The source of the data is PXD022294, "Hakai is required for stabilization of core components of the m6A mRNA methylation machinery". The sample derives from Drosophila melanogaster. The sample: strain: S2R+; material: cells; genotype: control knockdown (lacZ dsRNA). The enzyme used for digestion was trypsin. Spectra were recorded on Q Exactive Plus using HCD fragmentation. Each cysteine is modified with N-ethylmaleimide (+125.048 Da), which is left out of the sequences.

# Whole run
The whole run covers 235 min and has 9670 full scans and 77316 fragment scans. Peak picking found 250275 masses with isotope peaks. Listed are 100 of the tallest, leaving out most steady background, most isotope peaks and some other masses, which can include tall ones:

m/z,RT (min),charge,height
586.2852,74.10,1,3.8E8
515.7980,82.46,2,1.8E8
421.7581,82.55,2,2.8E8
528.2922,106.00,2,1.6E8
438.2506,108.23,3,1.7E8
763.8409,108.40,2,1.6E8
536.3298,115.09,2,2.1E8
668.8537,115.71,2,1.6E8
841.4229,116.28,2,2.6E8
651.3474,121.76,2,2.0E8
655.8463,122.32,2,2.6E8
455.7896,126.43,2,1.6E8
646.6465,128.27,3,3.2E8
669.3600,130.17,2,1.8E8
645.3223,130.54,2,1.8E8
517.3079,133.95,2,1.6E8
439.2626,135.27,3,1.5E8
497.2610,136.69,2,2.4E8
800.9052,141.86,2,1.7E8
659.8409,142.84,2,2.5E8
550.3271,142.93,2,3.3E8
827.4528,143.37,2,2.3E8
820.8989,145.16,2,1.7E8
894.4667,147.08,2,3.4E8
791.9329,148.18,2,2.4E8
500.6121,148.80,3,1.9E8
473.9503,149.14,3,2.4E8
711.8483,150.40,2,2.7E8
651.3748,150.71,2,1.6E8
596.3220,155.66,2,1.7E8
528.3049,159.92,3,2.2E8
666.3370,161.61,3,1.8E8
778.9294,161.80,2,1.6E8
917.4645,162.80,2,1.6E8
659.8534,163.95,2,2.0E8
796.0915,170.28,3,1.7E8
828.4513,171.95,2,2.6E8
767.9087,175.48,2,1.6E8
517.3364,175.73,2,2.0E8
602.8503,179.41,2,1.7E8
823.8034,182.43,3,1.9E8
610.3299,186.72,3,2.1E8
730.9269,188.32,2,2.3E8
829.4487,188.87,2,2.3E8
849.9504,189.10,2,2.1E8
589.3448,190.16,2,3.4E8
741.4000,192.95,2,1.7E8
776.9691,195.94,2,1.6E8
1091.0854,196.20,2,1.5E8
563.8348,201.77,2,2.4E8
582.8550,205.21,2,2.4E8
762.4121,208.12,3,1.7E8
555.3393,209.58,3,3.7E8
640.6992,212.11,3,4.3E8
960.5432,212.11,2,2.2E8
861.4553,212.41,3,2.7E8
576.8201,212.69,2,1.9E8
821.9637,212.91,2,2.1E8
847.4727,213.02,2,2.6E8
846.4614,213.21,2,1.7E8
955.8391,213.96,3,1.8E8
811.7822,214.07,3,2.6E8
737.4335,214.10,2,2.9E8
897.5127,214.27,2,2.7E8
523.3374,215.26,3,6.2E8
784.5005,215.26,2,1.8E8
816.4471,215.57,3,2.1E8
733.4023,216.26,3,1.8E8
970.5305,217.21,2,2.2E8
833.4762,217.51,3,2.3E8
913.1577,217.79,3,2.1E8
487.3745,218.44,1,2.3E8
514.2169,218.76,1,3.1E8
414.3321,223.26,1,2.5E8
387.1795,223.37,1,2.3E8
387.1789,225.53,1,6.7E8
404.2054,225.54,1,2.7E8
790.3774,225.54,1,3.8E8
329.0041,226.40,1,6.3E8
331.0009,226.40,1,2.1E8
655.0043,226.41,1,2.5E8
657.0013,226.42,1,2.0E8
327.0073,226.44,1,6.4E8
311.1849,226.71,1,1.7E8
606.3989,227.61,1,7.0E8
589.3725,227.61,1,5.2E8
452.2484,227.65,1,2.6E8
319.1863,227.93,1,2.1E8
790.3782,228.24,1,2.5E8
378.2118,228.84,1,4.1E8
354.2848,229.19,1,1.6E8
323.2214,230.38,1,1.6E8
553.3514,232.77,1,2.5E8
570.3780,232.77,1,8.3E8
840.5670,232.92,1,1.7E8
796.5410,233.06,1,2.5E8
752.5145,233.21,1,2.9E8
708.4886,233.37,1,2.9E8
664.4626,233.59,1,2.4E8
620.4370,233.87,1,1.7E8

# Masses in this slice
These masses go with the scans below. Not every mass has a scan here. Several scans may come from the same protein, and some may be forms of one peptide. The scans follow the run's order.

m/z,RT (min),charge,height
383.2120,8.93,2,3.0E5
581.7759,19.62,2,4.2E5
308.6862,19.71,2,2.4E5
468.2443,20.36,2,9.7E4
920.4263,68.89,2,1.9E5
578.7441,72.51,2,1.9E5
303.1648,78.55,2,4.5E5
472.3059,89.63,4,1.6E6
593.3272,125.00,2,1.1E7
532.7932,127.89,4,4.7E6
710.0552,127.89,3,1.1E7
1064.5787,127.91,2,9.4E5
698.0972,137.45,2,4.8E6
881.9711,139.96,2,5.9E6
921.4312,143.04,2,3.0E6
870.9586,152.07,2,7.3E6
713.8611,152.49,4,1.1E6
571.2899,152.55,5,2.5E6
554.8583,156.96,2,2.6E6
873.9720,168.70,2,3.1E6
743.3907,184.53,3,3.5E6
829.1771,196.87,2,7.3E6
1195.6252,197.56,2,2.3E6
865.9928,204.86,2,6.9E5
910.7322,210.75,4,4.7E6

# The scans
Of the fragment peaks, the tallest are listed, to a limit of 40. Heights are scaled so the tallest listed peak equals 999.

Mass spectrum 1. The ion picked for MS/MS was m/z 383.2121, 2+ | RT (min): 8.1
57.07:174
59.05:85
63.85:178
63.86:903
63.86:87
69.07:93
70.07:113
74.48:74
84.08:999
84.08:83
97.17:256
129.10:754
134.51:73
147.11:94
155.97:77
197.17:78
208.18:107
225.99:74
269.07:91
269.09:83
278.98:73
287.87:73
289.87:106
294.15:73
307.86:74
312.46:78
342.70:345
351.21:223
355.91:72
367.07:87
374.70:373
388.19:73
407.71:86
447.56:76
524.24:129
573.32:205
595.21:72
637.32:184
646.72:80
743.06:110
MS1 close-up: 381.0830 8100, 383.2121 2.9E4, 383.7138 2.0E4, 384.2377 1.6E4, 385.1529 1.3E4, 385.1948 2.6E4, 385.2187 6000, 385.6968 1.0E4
Leading candidate: KLGAEFT [0.50]
Protein: Cilia- and flagella-associated protein 45 (Dmel\CG5062, Q9W4E4), if the peptide is right
Assignments: 84.08 [imm. K-NH3], 374.70 [prec-NH3^2], 524.24 [y5], 637.32 [y6]

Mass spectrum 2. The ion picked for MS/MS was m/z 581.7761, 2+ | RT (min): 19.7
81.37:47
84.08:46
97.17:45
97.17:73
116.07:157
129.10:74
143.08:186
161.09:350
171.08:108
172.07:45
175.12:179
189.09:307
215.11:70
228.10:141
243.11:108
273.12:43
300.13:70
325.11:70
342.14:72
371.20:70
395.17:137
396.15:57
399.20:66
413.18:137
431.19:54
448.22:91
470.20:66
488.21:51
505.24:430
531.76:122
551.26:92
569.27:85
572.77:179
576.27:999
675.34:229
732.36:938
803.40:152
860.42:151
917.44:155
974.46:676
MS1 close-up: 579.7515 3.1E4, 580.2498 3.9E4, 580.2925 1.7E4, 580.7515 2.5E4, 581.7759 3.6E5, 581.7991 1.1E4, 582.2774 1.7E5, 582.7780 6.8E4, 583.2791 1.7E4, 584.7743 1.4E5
Leading candidate: STGGGAGVAGGTDR [0.99]
Protein: Mediator of RNA polymerase II transcription subunit 14 (MED14, Q9W0P8)
Assignments: 161.09 [a2], 171.08 [b2-H2O], 172.07 [int GGG], 175.12 [y1], 189.09 [b2], 228.10 [b3-H2O], 243.11 [int GGGA], 273.12 [y2-NH3], 342.14 [b5-H2O], 413.18 [b6-H2O], 431.19 [b6], 448.22 [y4], 470.20 [b7-H2O], 488.21 [b7], 505.24 [y5], 569.27 [b8-H2O], 572.77 [prec-H2O^2], 576.27 [y6], 675.34 [y7], 732.36 [y8], 803.40 [y9], 860.42 [y10], 917.44 [y11], 974.46 [y12]

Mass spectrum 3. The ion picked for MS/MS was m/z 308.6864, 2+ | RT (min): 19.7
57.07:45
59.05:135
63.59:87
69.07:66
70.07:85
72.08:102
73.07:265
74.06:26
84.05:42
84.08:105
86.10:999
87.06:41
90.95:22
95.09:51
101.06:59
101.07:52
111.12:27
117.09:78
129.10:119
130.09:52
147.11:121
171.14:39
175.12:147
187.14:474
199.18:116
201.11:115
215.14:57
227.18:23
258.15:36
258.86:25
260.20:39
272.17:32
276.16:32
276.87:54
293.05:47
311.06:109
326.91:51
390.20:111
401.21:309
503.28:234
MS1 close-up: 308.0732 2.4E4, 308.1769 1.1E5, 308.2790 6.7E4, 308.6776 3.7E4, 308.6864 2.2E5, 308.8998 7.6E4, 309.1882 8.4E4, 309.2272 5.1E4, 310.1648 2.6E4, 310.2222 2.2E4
Leading candidate: no reliable match

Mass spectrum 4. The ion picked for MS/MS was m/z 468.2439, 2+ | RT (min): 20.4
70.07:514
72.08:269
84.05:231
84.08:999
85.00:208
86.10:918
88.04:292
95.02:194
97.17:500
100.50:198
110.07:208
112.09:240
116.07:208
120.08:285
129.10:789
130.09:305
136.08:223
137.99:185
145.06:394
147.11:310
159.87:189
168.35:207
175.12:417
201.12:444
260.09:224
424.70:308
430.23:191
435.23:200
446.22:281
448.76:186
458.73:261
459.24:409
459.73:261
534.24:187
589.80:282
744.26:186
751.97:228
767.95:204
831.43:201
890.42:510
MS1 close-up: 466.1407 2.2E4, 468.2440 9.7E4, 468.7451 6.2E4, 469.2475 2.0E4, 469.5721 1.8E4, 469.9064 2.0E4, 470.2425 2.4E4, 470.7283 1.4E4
Leading candidate: no peptide assigned

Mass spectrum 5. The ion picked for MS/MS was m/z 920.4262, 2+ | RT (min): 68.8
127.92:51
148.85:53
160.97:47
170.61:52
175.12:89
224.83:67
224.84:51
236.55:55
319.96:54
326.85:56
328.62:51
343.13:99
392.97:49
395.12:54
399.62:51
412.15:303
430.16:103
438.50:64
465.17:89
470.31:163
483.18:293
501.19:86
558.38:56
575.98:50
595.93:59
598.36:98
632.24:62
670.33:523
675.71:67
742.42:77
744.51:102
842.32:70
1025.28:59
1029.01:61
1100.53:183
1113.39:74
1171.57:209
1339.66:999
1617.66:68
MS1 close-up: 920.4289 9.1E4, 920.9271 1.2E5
Leading candidate: unidentified

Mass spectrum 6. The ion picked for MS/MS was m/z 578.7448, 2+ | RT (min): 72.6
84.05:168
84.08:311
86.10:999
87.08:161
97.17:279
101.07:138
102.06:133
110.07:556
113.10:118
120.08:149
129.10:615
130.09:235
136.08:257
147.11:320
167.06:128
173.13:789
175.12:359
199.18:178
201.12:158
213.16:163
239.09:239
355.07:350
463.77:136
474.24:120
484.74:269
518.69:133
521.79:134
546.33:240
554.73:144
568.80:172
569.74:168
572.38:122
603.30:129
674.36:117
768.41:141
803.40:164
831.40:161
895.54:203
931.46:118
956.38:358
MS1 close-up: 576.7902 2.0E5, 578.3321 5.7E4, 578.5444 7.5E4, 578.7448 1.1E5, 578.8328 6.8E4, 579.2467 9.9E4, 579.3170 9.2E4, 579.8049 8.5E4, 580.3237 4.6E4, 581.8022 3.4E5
Leading candidate: unassigned

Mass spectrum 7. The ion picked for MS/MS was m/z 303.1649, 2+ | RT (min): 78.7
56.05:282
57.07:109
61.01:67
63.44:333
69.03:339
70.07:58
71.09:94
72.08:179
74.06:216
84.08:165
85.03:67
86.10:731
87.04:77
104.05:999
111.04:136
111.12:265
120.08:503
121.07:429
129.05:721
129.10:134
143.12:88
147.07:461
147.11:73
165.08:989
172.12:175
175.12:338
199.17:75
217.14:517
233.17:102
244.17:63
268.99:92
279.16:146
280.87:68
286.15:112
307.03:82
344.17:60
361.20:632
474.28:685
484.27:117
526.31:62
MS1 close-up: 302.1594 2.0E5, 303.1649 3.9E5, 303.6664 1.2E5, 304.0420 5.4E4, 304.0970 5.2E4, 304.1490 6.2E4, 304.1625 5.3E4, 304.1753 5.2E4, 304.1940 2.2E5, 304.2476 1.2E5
Leading candidate: none found

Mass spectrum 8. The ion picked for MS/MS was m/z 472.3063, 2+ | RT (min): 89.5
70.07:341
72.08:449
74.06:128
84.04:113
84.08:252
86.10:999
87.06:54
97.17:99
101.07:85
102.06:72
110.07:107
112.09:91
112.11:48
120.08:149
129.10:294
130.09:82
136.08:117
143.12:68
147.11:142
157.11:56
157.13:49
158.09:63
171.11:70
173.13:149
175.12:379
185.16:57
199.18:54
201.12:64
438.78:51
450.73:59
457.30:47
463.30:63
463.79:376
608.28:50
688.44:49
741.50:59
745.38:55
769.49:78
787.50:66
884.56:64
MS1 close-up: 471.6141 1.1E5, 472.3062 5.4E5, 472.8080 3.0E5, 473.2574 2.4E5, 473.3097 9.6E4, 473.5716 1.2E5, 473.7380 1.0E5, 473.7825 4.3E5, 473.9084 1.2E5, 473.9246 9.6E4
Leading candidate: RVLSISIR [0.65]
Protein: Mediator of RNA polymerase II transcription subunit 14 (MED14, Q9W0P8), if the peptide is right
Assignments: 72.08 [imm. V], 86.10 [imm. L/I], 112.09 [imm. R-NH3], 157.11 [y1-H2O], 158.09 [y1-NH3], 173.13 [int LS-CO], 175.12 [y1], 201.12 [int LS], 463.30 [prec-H2O^2], 463.79 [prec-NH3^2], 688.44 [y6], 741.50 [a7], 769.49 [b7], 787.50 [y7]

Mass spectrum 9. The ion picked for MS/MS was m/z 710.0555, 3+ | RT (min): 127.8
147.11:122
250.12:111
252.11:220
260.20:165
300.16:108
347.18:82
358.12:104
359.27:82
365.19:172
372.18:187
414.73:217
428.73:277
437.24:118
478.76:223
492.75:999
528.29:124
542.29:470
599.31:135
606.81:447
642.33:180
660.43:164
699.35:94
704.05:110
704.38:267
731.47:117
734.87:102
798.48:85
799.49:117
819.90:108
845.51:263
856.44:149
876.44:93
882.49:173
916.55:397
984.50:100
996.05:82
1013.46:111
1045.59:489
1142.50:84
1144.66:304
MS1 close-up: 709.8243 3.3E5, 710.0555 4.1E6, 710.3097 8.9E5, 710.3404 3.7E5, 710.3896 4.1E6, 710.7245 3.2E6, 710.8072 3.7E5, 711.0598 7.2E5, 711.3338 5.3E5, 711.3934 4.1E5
Leading candidate: HNIPHSGLQVEANATSLVLK [0.99]
Protein: Mediator of RNA polymerase II transcription subunit 14 (MED14, Q9W0P8)
Assignments: 147.11 [y1], 252.11 [b2], 260.20 [y2], 300.16 [b5^2], 347.18 [b3-H2O], 359.27 [y3], 365.19 [b3], 372.18 [b7^2], 428.73 [b8^2], 492.75 [b9^2], 542.29 [b10^2], 599.31 [b5], 606.81 [b11^2], 642.33 [b12^2], 660.43 [y6], 699.35 [b13^2], 704.05 [prec-H2O^3], 704.38 [prec-NH3^3], 731.47 [y7], 734.87 [b14^2], 819.90 [b16-H2O^2], 845.51 [y8], 856.44 [b8], 876.44 [b17-H2O^2], 882.49 [y17^2], 916.55 [y9], 984.50 [b9], 996.05 [y19^2], 1045.59 [y10], 1144.66 [y11]

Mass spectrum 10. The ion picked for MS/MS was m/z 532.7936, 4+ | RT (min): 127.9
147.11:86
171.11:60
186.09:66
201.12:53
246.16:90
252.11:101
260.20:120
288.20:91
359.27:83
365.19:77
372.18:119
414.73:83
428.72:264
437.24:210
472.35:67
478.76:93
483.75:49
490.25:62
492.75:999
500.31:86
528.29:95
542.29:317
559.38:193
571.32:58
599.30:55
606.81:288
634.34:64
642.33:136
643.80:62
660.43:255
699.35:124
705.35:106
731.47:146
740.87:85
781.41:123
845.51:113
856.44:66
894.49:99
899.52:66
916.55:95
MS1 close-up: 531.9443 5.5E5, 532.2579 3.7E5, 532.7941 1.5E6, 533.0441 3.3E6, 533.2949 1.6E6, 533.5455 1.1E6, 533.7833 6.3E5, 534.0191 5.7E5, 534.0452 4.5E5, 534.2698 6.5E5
The same neutral mass as scan 9, at another charge and at about the same time. The peaks in common include scan 9's b13^2, y1, y2, y3, y6, y7, y8 and y9.
Leading candidate: HNIPHSGLQVEANATSLVLK [0.99]
Protein: Mediator of RNA polymerase II transcription subunit 14 (MED14, Q9W0P8)
Assignments: 147.11 [y1], 171.11 [int GL], 186.09 [int AN], 201.12 [int SL], 252.11 [b2], 260.20 [y2], 359.27 [y3], 365.19 [b3], 372.18 [b7^2], 428.72 [b8^2], 472.35 [y4], 483.75 [b9-H2O^2], 490.25 [b14^3], 492.75 [b9^2], 528.29 [prec-H2O^4], 542.29 [b10^2], 559.38 [y5], 599.30 [b5], 606.81 [b11^2], 642.33 [b12^2], 660.43 [y6], 699.35 [b13^2], 731.47 [y7], 845.51 [y8], 856.44 [b8], 899.52 [y9-NH3], 916.55 [y9]

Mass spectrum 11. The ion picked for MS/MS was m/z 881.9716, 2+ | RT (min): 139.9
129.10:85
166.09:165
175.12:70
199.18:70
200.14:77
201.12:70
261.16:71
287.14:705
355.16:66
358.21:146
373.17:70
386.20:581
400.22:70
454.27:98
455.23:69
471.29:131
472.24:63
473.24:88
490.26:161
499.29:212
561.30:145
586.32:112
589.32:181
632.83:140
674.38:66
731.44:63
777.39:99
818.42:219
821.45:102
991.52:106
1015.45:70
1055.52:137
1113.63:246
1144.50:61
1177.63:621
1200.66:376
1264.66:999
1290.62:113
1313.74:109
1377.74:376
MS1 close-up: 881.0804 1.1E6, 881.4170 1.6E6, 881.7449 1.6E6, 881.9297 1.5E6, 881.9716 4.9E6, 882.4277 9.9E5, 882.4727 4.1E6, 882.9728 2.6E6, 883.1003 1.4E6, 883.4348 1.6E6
Leading candidate: TGQVISPTM(ox)TAASTLLR [0.90]
Protein: Mediator of RNA polymerase II transcription subunit 14 (MED14, Q9W0P8)
Assignments: 175.12 [y1], 201.12 [int IS], 287.14 [b3], 358.21 [a4], 386.20 [b4], 471.29 [a5], 490.26 [y9^2], 499.29 [b5], 586.32 [b6], 589.32 [y11^2], 632.83 [y12^2], 731.44 [y7], 1113.63 [y11-CH4SO], 1177.63 [y11], 1200.66 [y12-CH4SO], 1264.66 [y12], 1313.74 [y13-CH4SO], 1377.74 [y13]
Probably mixed in: VM(ox)SDSHTLQESQNLSM(ox)FLATQNK, 3+, precursor 881.08. Ions: 261.16 [y2], 561.30 [y5], 674.38 [y6], 821.45 [y7], 1015.45 [b9], 1055.52 [y9], 1144.50 [b10]

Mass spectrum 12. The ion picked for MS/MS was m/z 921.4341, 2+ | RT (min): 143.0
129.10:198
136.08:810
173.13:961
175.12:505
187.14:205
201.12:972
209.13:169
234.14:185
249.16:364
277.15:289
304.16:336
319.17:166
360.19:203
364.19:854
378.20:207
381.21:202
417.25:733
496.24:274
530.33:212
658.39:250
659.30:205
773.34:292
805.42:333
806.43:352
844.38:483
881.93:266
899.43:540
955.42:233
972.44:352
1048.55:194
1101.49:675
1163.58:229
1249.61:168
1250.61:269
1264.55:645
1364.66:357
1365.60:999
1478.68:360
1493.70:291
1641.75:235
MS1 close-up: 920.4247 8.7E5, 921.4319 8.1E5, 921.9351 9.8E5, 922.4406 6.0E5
Leading candidate: TVYLTYEQANYDFSK [0.99]
Protein: Mediator of RNA polymerase II transcription subunit 14 (MED14, Q9W0P8)
Assignments: 129.10 [y1-H2O], 136.08 [imm. Y], 173.13 [a2], 201.12 [b2], 234.14 [y2], 249.16 [int YL-CO], 277.15 [int YL], 360.19 [int YLT-H2O], 364.19 [b3], 378.20 [int YLT], 381.21 [y3], 496.24 [y4], 659.30 [y5], 773.34 [y6], 844.38 [y7], 955.42 [y8-NH3], 972.44 [y8], 1101.49 [y9], 1264.55 [y10], 1365.60 [y11], 1478.68 [y12], 1641.75 [y13]

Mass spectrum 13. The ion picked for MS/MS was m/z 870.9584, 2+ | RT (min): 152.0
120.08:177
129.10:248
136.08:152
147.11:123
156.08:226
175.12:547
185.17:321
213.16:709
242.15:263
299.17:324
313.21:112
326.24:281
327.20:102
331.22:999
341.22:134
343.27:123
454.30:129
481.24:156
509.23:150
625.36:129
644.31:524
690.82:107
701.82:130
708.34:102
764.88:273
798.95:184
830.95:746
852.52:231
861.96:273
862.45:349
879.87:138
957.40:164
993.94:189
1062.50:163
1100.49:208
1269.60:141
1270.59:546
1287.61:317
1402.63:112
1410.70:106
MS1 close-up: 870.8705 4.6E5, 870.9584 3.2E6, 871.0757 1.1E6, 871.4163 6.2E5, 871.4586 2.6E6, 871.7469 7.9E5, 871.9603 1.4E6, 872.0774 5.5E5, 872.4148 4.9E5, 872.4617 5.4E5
Leading candidate: no confident match

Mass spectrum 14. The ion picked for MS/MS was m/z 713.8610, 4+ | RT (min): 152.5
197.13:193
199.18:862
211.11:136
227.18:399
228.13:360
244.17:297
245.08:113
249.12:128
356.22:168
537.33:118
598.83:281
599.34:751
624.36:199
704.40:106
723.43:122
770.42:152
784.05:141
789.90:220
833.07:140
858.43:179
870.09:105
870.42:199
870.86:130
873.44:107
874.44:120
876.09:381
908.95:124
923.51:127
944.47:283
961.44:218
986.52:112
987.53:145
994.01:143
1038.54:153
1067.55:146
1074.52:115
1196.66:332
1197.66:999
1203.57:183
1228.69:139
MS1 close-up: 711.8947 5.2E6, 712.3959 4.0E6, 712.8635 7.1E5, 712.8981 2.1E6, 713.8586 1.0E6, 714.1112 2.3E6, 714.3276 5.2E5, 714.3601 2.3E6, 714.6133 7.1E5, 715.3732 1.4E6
Leading candidate: LIEFDTFVATHGPGTEVDAEVSPHKR [0.99]
Protein: Mediator of RNA polymerase II transcription subunit 14 (MED14, Q9W0P8)
Assignments: 199.18 [a2], 227.18 [b2], 249.12 [int TF], 356.22 [b3], 537.33 [y4], 624.36 [y5], 723.43 [y6], 784.05 [y22^3], 789.90 [y15^2], 833.07 [y23^3], 858.43 [b16^2], 876.09 [y24^3], 908.95 [y17^2], 923.51 [y8], 944.47 [y18^2], 994.01 [y19^2], 1038.54 [y9]

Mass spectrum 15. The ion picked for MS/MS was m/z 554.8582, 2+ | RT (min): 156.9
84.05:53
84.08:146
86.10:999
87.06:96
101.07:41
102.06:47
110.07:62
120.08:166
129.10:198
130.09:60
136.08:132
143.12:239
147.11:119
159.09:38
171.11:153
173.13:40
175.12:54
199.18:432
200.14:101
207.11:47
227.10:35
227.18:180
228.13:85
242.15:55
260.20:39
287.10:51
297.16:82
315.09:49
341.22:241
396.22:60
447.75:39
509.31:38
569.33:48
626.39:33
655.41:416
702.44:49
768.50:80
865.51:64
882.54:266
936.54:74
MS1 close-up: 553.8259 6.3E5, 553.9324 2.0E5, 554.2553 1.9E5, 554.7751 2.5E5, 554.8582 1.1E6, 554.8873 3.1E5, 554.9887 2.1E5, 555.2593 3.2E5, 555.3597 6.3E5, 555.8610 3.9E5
Leading candidate: LLNLPAQVLK [0.99]
Protein: Mediator of RNA polymerase II transcription subunit 14 (MED14, Q9W0P8)
Assignments: 84.05 [imm. Q-NH3], 84.08 [imm. K-NH3], 86.10 [imm. L/I], 87.06 [imm. N], 101.07 [imm. Q], 129.10 [y1-H2O], 130.09 [y1-NH3], 147.11 [y1], 199.18 [a2], 200.14 [int LN-CO], 227.18 [b2], 228.13 [int LN], 260.20 [y2], 297.16 [int PAQ], 341.22 [b3], 396.22 [int NLPA], 509.31 [int PAQVL], 655.41 [y6], 768.50 [y7], 865.51 [y8-NH3], 882.54 [y8]

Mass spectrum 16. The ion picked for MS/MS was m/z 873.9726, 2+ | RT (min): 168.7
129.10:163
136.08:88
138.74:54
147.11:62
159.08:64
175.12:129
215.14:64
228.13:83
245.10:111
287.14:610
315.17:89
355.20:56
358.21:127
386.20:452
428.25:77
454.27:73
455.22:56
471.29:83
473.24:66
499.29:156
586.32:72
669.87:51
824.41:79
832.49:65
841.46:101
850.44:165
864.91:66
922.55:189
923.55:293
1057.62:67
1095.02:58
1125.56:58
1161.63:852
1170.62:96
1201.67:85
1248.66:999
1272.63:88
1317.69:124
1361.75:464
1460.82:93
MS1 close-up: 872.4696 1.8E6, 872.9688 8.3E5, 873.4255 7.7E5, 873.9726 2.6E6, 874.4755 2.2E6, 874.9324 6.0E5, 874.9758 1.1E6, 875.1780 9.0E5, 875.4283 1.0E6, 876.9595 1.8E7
Against scan 11, the neutral mass is about 16.00 Da lighter. Recurring here: that scan's b3, b4, b5, b6 and y1. Moved by the same mass: that scan's y11 to 1161.63, y12 to 1248.66, y13 to 1361.75.
Leading candidate: TGQVISPTMTAASTLLR [0.90]
Protein: Mediator of RNA polymerase II transcription subunit 14 (MED14, Q9W0P8)
Assignments: 159.08 [b2], 175.12 [y1], 215.14 [int TL], 228.13 [int QV], 287.14 [b3], 358.21 [a4], 386.20 [b4], 428.25 [int QVIS], 471.29 [a5], 499.29 [b5], 586.32 [b6], 832.49 [y8], 1161.63 [y11], 1248.66 [y12], 1361.75 [y13], 1460.82 [y14]

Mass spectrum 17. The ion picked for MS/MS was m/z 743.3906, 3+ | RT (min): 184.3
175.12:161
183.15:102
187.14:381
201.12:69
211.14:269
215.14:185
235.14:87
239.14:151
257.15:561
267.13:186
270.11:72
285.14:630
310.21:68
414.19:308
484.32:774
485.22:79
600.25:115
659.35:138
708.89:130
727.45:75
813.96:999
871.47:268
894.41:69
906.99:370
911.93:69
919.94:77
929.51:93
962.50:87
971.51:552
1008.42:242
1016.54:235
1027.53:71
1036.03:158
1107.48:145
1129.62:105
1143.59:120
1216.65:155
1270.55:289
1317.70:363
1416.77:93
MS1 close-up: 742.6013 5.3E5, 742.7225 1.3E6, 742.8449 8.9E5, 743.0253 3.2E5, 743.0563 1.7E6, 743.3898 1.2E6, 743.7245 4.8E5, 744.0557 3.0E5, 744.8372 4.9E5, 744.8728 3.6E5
Leading candidate: unknown

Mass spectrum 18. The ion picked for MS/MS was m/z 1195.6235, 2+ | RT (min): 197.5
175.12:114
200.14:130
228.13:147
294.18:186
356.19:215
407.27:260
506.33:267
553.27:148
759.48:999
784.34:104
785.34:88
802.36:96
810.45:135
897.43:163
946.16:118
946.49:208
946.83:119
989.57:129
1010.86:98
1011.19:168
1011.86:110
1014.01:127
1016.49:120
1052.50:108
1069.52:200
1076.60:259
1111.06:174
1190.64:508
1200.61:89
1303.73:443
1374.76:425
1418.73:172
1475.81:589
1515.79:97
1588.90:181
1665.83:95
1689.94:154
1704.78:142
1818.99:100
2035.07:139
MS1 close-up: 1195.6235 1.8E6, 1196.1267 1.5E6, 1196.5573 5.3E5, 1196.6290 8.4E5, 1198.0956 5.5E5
Leading candidate: NIQSEETLTALNSTEPGVVLFK [0.99]
Protein: Mediator of RNA polymerase II transcription subunit 14 (MED14, Q9W0P8)
Assignments: 200.14 [a2], 228.13 [b2], 294.18 [y2], 356.19 [b3], 407.27 [y3], 506.33 [y4], 759.48 [y7], 784.34 [b7-H2O], 785.34 [b7-NH3], 802.36 [b7], 897.43 [b8-H2O], 989.57 [y9], 1016.49 [b9], 1069.52 [b10-H2O], 1076.60 [y10], 1190.64 [y11], 1200.61 [b11], 1303.73 [y12], 1374.76 [y13], 1475.81 [y14], 1588.90 [y15], 1689.94 [y16], 1818.99 [y17], 2035.07 [y19]

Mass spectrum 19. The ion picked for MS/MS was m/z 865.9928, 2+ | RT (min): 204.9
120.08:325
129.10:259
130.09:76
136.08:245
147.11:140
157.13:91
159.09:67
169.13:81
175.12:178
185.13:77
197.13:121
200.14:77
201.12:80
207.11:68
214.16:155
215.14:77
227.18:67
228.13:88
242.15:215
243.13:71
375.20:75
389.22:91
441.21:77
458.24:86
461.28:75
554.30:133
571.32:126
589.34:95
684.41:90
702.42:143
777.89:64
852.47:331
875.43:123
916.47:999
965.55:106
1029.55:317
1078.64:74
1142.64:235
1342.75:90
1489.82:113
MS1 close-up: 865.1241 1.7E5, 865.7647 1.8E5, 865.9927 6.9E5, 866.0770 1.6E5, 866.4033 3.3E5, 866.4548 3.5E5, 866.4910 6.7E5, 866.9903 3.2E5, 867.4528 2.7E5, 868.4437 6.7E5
Leading candidate: no confident match

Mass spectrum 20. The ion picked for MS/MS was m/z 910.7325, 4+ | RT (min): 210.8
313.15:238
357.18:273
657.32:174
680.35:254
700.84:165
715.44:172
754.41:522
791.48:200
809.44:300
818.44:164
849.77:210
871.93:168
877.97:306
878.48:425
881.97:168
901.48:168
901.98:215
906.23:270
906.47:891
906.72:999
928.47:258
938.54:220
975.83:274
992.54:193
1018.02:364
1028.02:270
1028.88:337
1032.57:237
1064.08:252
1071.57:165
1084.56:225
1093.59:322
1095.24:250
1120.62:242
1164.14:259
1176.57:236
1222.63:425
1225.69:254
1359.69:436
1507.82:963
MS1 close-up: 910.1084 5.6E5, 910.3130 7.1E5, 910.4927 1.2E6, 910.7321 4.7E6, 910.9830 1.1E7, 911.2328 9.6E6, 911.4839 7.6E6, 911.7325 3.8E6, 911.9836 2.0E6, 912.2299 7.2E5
Leading candidate: DQLAQHLNQQHSITQIAQILHETYNPLSSIAK [0.90]
Protein: Mediator of RNA polymerase II transcription subunit 14 (MED14, Q9W0P8)
Assignments: 357.18 [b3], 657.32 [b11^2], 680.35 [y12^2], 700.84 [b12^2], 715.44 [y7], 849.77 [b22^3], 871.93 [b15^2], 881.97 [y31^4], 906.23 [prec-H2O^4], 906.47 [prec-NH3^4], 906.72 [prec-NH3^4 M+1], 928.47 [b16^2], 975.83 [b25^3], 992.54 [y9], 1028.02 [b18^2], 1028.88 [y27^3], 1064.08 [y19^2], 1071.57 [y28^3], 1084.56 [b19^2], 1093.59 [y10], 1095.24 [y29^3], 1120.62 [y20^2], 1164.14 [y21^2], 1176.57 [b10], 1222.63 [y11], 1359.69 [y12]

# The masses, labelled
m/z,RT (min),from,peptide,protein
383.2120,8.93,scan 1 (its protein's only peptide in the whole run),KLGAEFT (uncertain),"Cilia- and flagella-associated protein 45 (Q9W4E4), if the peptide is right (rests on one peptide)"
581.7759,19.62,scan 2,STGGGAGVAGGTDR,MED14
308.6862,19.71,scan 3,no label,-
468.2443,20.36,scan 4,no label,-
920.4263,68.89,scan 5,no label,-
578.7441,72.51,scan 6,no label,-
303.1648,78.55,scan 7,no label,-
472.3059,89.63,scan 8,RVLSISIR (uncertain),"MED14, if the peptide is right"
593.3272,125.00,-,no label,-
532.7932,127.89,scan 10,HNIPHSGLQVEANATSLVLK,MED14
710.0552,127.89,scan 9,HNIPHSGLQVEANATSLVLK,MED14
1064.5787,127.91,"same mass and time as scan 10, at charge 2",HNIPHSGLQVEANATSLVLK,MED14
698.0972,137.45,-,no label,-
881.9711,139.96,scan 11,TGQVISPTM(ox)TAASTLLR,MED14
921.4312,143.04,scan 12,TVYLTYEQANYDFSK,MED14
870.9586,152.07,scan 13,no label,-
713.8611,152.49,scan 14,LIEFDTFVATHGPGTEVDAEVSPHKR,MED14
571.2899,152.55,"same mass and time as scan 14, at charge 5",LIEFDTFVATHGPGTEVDAEVSPHKR,MED14
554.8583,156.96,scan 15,LLNLPAQVLK,MED14
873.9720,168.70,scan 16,TGQVISPTMTAASTLLR,MED14
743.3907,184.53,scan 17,no label,-
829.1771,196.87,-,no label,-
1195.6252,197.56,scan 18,NIQSEETLTALNSTEPGVVLFK,MED14
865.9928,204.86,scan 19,no label,-
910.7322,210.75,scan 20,DQLAQHLNQQHSITQIAQILHETYNPLSSIAK,MED14

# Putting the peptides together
- Scans 2, 9, 10, 11, 12, 14, 15, 16, 18 and 20: 8 peptides of Mediator of RNA polymerase II transcription subunit 14 (MED14, Q9W0P8). These scans cover residues 594-619, 668-687, 781-795, 884-915, 1176-1189, 1251-1272, 1342-1351 and 1448-1464 of its 1553 residues. Scan 8 may belong here too.